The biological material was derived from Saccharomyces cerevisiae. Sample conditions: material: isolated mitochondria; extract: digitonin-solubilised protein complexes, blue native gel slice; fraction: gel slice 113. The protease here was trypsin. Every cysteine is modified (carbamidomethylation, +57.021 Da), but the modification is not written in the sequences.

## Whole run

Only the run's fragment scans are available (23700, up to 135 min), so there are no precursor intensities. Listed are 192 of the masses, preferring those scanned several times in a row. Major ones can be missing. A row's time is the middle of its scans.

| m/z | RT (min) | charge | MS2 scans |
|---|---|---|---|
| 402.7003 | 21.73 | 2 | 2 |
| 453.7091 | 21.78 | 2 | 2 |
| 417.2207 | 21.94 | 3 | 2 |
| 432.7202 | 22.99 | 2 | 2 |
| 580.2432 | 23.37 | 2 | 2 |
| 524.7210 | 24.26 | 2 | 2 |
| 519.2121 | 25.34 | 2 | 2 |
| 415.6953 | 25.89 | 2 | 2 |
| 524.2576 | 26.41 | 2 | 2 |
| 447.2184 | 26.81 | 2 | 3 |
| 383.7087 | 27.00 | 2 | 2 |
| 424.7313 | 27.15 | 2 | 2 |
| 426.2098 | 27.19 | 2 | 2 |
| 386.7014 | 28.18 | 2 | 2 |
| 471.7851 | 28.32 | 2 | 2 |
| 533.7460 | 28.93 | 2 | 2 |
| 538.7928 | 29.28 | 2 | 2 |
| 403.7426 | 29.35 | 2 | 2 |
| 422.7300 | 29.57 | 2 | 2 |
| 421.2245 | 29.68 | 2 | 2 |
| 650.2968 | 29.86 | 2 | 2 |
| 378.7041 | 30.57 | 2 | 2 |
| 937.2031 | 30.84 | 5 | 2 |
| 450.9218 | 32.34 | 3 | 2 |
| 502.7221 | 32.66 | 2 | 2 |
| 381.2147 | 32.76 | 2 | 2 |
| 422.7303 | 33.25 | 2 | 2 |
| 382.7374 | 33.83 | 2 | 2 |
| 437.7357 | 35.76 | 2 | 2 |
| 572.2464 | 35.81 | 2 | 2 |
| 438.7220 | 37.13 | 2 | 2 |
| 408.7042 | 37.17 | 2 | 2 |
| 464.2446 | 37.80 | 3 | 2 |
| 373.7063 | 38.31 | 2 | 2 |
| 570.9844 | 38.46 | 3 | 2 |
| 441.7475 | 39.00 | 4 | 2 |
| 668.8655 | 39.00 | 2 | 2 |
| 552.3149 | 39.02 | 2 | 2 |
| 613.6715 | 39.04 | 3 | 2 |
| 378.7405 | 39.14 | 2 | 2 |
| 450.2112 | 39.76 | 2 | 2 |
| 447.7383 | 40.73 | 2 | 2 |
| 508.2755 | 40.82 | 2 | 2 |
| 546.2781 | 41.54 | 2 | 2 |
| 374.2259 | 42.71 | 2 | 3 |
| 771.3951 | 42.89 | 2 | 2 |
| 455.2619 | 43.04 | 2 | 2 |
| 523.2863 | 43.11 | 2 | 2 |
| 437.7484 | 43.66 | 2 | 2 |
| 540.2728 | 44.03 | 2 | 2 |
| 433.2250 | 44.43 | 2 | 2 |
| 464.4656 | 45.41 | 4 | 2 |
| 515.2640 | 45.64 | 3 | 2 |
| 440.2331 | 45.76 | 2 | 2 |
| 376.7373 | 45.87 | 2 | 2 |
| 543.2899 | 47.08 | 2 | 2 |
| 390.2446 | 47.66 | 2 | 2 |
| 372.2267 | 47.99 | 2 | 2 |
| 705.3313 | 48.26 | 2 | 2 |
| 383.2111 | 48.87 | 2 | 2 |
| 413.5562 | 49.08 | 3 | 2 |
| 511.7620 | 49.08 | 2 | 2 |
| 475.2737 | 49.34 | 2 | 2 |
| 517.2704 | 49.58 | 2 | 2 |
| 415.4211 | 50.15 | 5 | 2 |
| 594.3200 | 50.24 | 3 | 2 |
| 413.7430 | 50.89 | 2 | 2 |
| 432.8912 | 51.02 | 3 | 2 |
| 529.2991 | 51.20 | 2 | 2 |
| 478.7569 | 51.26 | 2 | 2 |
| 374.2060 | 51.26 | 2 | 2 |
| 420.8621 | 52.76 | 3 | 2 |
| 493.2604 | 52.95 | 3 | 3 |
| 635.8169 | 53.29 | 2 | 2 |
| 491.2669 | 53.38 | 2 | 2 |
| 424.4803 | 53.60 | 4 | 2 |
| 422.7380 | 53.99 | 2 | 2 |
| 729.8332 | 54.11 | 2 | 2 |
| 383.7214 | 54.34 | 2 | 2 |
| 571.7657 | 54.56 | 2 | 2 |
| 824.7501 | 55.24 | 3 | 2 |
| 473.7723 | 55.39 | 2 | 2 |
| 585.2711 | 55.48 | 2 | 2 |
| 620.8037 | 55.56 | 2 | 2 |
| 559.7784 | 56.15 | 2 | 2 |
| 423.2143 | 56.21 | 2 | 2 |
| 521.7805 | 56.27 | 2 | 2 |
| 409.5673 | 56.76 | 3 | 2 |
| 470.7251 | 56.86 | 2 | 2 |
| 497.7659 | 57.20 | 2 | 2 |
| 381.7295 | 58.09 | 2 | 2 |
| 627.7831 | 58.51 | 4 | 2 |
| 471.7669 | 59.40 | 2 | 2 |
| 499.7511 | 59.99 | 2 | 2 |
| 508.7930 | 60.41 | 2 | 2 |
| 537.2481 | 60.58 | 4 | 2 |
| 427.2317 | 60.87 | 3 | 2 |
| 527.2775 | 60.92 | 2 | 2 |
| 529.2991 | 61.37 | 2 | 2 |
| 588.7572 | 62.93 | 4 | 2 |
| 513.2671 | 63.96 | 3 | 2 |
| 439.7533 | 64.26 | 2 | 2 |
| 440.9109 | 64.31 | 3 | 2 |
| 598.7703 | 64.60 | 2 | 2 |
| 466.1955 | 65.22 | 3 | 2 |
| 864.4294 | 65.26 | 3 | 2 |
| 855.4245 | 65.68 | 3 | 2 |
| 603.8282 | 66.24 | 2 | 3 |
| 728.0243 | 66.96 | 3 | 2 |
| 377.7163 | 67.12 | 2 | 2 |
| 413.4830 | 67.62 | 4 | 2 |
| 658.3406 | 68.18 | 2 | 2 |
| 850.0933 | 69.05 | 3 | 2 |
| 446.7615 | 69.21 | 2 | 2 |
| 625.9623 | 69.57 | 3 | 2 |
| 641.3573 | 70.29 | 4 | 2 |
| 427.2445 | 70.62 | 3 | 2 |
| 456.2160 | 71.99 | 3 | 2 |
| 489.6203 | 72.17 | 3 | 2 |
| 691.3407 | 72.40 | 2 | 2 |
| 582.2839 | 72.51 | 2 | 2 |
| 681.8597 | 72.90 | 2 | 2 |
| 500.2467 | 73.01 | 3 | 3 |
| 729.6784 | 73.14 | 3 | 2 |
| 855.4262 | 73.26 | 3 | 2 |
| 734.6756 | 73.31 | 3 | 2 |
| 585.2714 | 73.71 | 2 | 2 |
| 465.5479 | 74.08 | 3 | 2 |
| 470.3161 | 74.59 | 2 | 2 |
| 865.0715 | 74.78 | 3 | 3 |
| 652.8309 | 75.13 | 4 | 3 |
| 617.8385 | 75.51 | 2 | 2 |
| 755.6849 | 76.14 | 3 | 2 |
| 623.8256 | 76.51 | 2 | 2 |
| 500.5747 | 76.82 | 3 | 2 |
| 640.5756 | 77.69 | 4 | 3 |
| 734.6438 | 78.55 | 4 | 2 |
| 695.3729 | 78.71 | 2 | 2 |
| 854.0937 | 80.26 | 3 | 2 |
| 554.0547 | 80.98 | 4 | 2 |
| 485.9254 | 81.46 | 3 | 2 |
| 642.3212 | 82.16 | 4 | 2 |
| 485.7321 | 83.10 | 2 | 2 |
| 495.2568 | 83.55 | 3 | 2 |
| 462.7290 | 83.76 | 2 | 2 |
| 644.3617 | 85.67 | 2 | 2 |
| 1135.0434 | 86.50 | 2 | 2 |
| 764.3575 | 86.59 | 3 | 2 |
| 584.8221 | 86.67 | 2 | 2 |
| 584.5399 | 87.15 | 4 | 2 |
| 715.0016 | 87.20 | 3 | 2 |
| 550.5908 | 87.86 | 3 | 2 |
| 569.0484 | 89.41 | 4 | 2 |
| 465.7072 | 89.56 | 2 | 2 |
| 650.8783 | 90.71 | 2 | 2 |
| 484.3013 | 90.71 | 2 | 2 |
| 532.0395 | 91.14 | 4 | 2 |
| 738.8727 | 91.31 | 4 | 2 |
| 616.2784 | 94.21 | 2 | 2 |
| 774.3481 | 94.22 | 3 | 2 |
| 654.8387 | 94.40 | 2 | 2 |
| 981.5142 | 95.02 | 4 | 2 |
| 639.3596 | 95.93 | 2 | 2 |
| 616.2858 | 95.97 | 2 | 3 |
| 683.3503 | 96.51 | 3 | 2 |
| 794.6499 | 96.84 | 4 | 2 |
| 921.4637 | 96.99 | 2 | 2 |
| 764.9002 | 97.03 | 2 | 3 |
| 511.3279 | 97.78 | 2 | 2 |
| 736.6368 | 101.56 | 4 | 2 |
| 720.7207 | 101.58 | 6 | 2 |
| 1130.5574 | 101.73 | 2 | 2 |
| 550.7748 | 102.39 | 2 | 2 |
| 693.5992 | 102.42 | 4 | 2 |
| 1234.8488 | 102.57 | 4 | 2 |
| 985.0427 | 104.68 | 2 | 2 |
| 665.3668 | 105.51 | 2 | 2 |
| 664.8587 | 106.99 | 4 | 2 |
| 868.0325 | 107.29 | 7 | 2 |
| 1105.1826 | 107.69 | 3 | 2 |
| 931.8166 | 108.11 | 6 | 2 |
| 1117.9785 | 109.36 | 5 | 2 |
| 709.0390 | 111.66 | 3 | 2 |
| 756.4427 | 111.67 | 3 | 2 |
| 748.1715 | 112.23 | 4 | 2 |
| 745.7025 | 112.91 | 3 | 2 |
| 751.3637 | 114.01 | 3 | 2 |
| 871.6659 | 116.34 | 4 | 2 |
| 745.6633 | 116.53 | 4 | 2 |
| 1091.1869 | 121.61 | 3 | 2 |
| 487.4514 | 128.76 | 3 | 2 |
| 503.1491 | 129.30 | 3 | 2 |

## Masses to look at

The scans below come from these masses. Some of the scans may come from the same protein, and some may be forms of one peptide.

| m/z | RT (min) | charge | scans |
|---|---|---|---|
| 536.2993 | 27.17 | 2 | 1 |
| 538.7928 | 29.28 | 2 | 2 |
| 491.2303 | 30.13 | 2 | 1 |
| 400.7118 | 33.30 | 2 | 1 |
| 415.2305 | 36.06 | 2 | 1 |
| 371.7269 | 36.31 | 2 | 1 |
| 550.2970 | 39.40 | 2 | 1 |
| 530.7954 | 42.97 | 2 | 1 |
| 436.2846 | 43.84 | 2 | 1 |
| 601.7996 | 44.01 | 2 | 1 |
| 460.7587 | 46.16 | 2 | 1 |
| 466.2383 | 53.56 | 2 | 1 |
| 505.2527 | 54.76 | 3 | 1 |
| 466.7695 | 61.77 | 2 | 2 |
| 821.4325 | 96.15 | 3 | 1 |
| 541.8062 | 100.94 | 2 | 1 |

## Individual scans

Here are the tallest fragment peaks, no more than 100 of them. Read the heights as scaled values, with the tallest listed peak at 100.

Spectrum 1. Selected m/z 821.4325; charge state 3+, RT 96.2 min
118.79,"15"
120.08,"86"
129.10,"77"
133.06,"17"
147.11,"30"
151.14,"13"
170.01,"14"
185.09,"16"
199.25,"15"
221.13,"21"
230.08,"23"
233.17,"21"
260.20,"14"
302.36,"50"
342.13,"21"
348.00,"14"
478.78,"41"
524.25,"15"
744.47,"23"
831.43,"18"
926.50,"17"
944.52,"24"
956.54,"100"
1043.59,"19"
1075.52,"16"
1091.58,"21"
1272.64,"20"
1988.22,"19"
Suggested sequence: FLKPDELTFVNDSPDGNTVIIK (strong)
From: Leucine--tRNA ligase, mitochondrial (NAM2, P11325)
Fragment assignments:
m/z 147.11: y1
m/z 260.20: y2
m/z 744.47: y7
m/z 956.54: y9
m/z 478.78: y9++
m/z 1043.59: y10
m/z 1272.64: y12
m/z 944.52: b8
m/z 1091.58: b9
m/z 129.10: y1-H2O
m/z 926.50: b8-H2O
m/z 233.17: a2
m/z 185.09: int SP
m/z 230.08: int ND
m/z 342.13: int PDE
m/z 120.08: imm(F)

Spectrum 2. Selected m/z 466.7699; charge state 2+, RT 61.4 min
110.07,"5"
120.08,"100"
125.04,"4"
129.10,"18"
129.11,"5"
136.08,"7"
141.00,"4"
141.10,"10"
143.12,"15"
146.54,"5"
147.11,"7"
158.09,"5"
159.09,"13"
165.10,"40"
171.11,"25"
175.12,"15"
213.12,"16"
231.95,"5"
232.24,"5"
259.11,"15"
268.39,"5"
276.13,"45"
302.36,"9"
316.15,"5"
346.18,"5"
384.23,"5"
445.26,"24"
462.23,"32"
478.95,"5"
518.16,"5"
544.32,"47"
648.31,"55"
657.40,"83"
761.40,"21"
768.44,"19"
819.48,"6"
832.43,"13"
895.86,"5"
Suggested sequence: FQIVVNGR (very strong)
From: Leucine--tRNA ligase, mitochondrial (NAM2, P11325)
Fragment assignments:
m/z 175.12: y1
m/z 346.18: y3
m/z 445.26: y4
m/z 544.32: y5
m/z 657.40: y6
m/z 276.13: b2
m/z 158.09: y1-NH3
m/z 768.44: y7-NH3
m/z 259.11: b2-NH3
m/z 120.08: imm(F)
m/z 129.11: imm(R)

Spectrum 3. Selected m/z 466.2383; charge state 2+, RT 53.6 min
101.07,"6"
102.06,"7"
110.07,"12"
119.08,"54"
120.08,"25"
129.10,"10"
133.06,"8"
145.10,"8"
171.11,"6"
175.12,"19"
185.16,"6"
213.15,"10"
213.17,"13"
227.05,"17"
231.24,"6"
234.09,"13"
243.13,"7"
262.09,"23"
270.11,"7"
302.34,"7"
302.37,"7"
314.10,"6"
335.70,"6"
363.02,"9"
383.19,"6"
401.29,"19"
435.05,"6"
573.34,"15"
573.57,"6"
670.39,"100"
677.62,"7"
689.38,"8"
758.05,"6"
Suggested sequence: TCPGDILR (very strong)
From: Cytochrome B pre-mRNA-processing protein 2 (CBP2, P03874)
Fragment assignments:
m/z 175.12: y1
m/z 401.29: y3
m/z 573.34: y5
m/z 670.39: y6
m/z 335.70: y6++
m/z 262.09: b2
m/z 234.09: a2
m/z 270.11: int PGD
m/z 383.19: int PGDI

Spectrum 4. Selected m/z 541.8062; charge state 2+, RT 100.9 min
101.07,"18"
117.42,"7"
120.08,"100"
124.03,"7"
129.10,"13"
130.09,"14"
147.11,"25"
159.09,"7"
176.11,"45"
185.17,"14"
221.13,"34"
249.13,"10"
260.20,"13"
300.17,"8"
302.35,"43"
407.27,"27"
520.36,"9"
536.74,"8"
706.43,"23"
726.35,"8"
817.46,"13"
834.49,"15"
Suggested sequence: FTQWIFLK (very strong)
From: Leucine--tRNA ligase, mitochondrial (NAM2, P11325)
Fragment assignments:
m/z 147.11: y1
m/z 260.20: y2
m/z 407.27: y3
m/z 520.36: y4
m/z 706.43: y5
m/z 834.49: y6
m/z 249.13: b2
m/z 129.10: y1-H2O
m/z 130.09: y1-NH3
m/z 817.46: y6-NH3
m/z 221.13: a2
m/z 300.17: int WI
m/z 101.07: imm(Q)
m/z 120.08: imm(F)
m/z 159.09: imm(W)

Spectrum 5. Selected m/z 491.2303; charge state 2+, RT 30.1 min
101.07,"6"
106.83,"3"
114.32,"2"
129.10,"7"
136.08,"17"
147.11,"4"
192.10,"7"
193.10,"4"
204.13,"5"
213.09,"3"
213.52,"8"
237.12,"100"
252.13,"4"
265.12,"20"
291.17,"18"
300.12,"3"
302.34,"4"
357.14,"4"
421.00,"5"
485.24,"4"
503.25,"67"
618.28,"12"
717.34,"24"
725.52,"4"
Suggested sequence: TYVDPDSGK (very strong)
From: Leucine--tRNA ligase, mitochondrial (NAM2, P11325)
Fragment assignments:
m/z 147.11: y1
m/z 204.13: y2
m/z 291.17: y3
m/z 503.25: y5
m/z 252.13: y5++
m/z 618.28: y6
m/z 717.34: y7
m/z 265.12: b2
m/z 129.10: y1-H2O
m/z 485.24: y5-H2O
m/z 237.12: a2
m/z 213.09: int DP
m/z 300.12: int PDS
m/z 136.08: imm(Y)

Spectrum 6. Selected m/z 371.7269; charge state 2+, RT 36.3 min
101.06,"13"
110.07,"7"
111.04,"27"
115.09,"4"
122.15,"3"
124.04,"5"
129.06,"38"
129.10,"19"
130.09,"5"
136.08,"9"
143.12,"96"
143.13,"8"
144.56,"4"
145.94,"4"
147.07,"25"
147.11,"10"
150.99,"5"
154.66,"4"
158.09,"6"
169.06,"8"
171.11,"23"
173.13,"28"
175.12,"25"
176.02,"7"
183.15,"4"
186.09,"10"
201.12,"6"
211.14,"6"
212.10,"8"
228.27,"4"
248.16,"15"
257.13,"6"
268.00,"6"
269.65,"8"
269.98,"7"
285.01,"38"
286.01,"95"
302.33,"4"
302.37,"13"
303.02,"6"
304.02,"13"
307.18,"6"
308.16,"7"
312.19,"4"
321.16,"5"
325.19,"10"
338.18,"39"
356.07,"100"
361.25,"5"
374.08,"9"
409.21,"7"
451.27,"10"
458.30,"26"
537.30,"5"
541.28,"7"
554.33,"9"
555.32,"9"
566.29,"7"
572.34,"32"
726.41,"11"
Suggested sequence: AVNPLTK (very strong)
From: Leucine--tRNA ligase, mitochondrial (NAM2, P11325)
Fragment assignments:
m/z 147.11: y1
m/z 248.16: y2
m/z 361.25: y3
m/z 458.30: y4
m/z 572.34: y5
m/z 171.11: b2
m/z 129.10: y1-H2O
m/z 130.09: y1-NH3
m/z 554.33: y5-H2O
m/z 555.32: y5-NH3
m/z 143.12: a2
m/z 312.19: int PLT
m/z 325.19: int NPL

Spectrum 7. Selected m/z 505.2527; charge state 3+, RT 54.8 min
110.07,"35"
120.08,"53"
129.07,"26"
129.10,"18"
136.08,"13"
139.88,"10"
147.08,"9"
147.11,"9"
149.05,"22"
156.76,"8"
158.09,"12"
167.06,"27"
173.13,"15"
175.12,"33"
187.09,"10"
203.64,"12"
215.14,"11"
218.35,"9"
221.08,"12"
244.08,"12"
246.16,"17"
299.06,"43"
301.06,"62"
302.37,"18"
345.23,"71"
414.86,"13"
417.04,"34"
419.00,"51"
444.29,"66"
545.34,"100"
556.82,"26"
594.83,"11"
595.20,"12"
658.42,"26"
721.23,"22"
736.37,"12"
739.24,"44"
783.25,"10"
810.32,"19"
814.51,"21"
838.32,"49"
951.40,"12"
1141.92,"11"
Suggested sequence: ECGEHSGVLTVVAR (very strong)
From: Leucine--tRNA ligase, mitochondrial (NAM2, P11325)
Fragment assignments:
m/z 175.12: y1
m/z 246.16: y2
m/z 345.23: y3
m/z 444.29: y4
m/z 545.34: y5
m/z 658.42: y6
m/z 814.51: y8
m/z 158.09: y1-NH3
m/z 595.20: b5-H2O
m/z 739.24: b7-H2O
m/z 838.32: b8-H2O
m/z 951.40: b9-H2O
m/z 215.14: int LT
m/z 110.07: imm(H)

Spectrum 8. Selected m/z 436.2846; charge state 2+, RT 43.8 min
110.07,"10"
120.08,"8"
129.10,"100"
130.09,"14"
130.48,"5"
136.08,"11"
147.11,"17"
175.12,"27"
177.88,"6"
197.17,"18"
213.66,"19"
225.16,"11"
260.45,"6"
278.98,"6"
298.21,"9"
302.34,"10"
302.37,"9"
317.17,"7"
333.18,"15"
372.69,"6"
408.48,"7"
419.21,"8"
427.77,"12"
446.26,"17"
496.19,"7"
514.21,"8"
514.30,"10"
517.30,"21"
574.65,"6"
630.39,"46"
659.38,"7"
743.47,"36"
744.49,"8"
Suggested sequence: KLIAIGEK (very strong)
From: Leucine--tRNA ligase, mitochondrial (NAM2, P11325)
Fragment assignments:
m/z 147.11: y1
m/z 333.18: y3
m/z 446.26: y4
m/z 517.30: y5
m/z 630.39: y6
m/z 743.47: y7
m/z 129.10: y1-H2O
m/z 130.09: y1-NH3
m/z 225.16: b2-NH3
m/z 427.77: p-NH3++
m/z 298.21: int LIA

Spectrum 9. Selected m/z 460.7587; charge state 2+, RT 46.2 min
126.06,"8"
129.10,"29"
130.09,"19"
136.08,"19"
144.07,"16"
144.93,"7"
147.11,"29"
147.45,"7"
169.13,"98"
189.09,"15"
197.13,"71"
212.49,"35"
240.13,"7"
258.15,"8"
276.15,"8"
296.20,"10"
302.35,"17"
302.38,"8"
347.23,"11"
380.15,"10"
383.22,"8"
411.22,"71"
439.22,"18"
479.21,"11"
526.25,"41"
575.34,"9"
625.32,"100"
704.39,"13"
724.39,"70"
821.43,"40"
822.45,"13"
Suggested sequence: VPVVSYEK (very strong)
From: Leucine--tRNA ligase, mitochondrial (NAM2, P11325)
Fragment assignments:
m/z 147.11: y1
m/z 276.15: y2
m/z 439.22: y3
m/z 526.25: y4
m/z 625.32: y5
m/z 724.39: y6
m/z 821.43: y7
m/z 411.22: y7++
m/z 197.13: b2
m/z 296.20: b3
m/z 129.10: y1-H2O
m/z 130.09: y1-NH3
m/z 258.15: y2-H2O
m/z 169.13: a2
m/z 479.21: int VSYE
m/z 136.08: imm(Y)

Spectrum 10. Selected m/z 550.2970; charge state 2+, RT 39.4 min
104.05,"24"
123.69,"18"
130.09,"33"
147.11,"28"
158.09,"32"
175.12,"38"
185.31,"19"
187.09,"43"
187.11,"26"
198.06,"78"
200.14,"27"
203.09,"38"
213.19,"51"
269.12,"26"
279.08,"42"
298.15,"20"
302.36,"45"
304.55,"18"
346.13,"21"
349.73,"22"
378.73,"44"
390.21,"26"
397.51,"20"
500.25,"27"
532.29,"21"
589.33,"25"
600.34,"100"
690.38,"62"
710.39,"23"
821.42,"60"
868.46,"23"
Suggested sequence: (+27.99)-SVERPIASGR (weak); else S(+27.99)VERPIASGR (very weak)
From: 4-hydroxybenzoate polyprenyltransferase, mitochondrial (COQ2, P32378), if the peptide is right
Fragment assignments (best match):
m/z 175.12: y1
m/z 390.21: y4
m/z 600.34: y6
m/z 378.73: y7++
m/z 500.25: b4
m/z 710.39: b6
m/z 868.46: b8
m/z 158.09: y1-NH3
m/z 187.11: a2

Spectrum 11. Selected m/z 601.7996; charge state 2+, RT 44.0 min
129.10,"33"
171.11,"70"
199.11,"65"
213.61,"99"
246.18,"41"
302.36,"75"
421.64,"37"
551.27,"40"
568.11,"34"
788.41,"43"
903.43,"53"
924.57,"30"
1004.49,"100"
Suggested sequence: TPTDLNDAEVK (very strong)
From: Leucine--tRNA ligase, mitochondrial (NAM2, P11325)
Fragment assignments:
m/z 246.18: y2
m/z 788.41: y7
m/z 903.43: y8
m/z 1004.49: y9
m/z 551.27: y10++
m/z 199.11: b2
m/z 129.10: y1-H2O
m/z 171.11: a2

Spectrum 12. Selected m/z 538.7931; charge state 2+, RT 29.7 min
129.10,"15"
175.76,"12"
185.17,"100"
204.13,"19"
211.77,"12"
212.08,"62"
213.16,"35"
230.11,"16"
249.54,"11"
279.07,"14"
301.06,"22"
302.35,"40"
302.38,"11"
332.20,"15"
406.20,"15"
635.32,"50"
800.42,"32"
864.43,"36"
Suggested sequence: LVTQGM(+15.99)VQGK (strong)
From: Leucine--tRNA ligase, mitochondrial (NAM2, P11325)
Fragment assignments:
m/z 204.13: y2
m/z 332.20: y3
m/z 635.32: y6
m/z 864.43: y8
m/z 213.16: b2
m/z 129.10: y1-H2O
m/z 185.17: a2
m/z 230.11: int TQ

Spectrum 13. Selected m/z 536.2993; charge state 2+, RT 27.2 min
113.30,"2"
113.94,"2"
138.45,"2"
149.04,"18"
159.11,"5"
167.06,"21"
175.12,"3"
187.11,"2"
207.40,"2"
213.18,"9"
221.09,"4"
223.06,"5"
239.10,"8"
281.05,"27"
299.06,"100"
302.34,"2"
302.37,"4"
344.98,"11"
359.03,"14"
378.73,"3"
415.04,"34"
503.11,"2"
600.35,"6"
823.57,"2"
Suggested sequence: SVERPIASGR (strong)
From: 4-hydroxybenzoate polyprenyltransferase, mitochondrial (COQ2, P32378)
Fragment assignments:
m/z 175.12: y1
m/z 600.35: y6
m/z 378.73: y7++
m/z 187.11: b2
m/z 159.11: a2

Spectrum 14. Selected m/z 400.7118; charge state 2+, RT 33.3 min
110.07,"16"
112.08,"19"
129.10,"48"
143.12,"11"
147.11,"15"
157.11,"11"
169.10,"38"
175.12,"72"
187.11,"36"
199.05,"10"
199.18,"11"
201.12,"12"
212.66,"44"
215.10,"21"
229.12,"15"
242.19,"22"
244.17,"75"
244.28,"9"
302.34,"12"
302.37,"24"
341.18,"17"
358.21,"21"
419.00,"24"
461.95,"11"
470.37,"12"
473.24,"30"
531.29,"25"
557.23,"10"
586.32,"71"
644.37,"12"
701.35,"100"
Suggested sequence: VDLDNPK (very strong)
From: 4-hydroxybenzoate polyprenyltransferase, mitochondrial (COQ2, P32378)
Fragment assignments:
m/z 147.11: y1
m/z 244.17: y2
m/z 358.21: y3
m/z 473.24: y4
m/z 586.32: y5
m/z 701.35: y6
m/z 215.10: b2
m/z 129.10: y1-H2O
m/z 341.18: y3-NH3
m/z 187.11: a2
m/z 201.12: int DL-CO
m/z 229.12: int DL

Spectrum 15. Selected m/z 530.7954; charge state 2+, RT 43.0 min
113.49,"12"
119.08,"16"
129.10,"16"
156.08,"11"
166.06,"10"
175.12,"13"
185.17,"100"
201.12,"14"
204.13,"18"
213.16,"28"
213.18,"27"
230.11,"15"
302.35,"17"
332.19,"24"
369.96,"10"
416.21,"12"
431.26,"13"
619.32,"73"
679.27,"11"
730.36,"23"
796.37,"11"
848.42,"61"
Relative to scan 12, the neutral mass is about 16.00 Da lighter. The peaks in common include that scan's b2, y2 and y3. Shifted by that mass: that scan's y6 to 619.32, y8 to 848.42.
Suggested sequence: LVTQGMVQGK (very strong)
From: Leucine--tRNA ligase, mitochondrial (NAM2, P11325)
Fragment assignments:
m/z 204.13: y2
m/z 332.19: y3
m/z 431.26: y4
m/z 619.32: y6
m/z 848.42: y8
m/z 213.16: b2
m/z 129.10: y1-H2O
m/z 730.36: y7-NH3
m/z 416.21: y8-NH3++
m/z 185.17: a2
m/z 201.12: int VT
m/z 230.11: int TQ

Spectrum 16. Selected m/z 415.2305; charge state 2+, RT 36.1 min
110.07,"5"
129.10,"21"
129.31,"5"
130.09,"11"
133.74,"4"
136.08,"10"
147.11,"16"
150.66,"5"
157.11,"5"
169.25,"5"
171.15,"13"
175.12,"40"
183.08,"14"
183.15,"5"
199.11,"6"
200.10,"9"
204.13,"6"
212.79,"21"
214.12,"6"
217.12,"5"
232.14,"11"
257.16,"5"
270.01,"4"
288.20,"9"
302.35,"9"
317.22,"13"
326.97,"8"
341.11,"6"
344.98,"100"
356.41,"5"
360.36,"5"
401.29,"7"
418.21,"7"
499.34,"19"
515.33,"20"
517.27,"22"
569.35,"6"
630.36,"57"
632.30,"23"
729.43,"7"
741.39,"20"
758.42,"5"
Suggested sequence: AQDNLIR (very strong)
From: Iron-sulfur cluster biogenesis chaperone, mitochondrial (SSQ1, Q05931)
Fragment assignments:
m/z 175.12: y1
m/z 288.20: y2
m/z 401.29: y3
m/z 515.33: y4
m/z 630.36: y5
m/z 758.42: y6
m/z 200.10: b2
m/z 157.11: y1-H2O
m/z 741.39: y6-NH3
m/z 183.08: b2-NH3

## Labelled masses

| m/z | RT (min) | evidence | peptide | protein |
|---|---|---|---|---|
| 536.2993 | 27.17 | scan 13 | SVERPIASGR | COQ2 |
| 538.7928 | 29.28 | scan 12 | LVTQGM(+15.99)VQGK | NAM2 |
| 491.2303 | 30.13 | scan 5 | TYVDPDSGK | NAM2 |
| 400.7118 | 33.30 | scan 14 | VDLDNPK | COQ2 |
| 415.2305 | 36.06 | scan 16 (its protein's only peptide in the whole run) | AQDNLIR | SSQ1 (rests on one peptide) |
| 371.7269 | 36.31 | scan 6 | AVNPLTK | NAM2 |
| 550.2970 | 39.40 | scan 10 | (+27.99)-SVERPIASGR (uncertain) | COQ2, if the peptide is right |
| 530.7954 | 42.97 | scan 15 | LVTQGMVQGK | NAM2 |
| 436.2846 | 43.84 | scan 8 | KLIAIGEK | NAM2 |
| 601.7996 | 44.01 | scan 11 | TPTDLNDAEVK | NAM2 |
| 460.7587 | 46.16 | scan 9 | VPVVSYEK | NAM2 |
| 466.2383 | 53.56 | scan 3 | TCPGDILR | CBP2 |
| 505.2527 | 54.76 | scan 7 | ECGEHSGVLTVVAR | NAM2 |
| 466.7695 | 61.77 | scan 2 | FQIVVNGR | NAM2 |
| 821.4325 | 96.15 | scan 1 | FLKPDELTFVNDSPDGNTVIIK | NAM2 |
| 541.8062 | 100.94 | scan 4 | FTQWIFLK | NAM2 |

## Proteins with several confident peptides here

- Scans 1, 2, 4, 5, 6, 7, 8, 9, 11, 12 and 15: 10 peptides of Leucine--tRNA ligase, mitochondrial (NAM2, P11325). These scans cover residues 22-29, 149-156, 319-325, 408-421, 594-634, 639-646, 722-732 and 833-840 of its 894 residues.
- Scans 13 and 14: 2 peptides of 4-hydroxybenzoate polyprenyltransferase, mitochondrial (COQ2, P32378). These scans cover residues 156-165 and 334-340 of its 372 residues. Scan 10 may belong here too.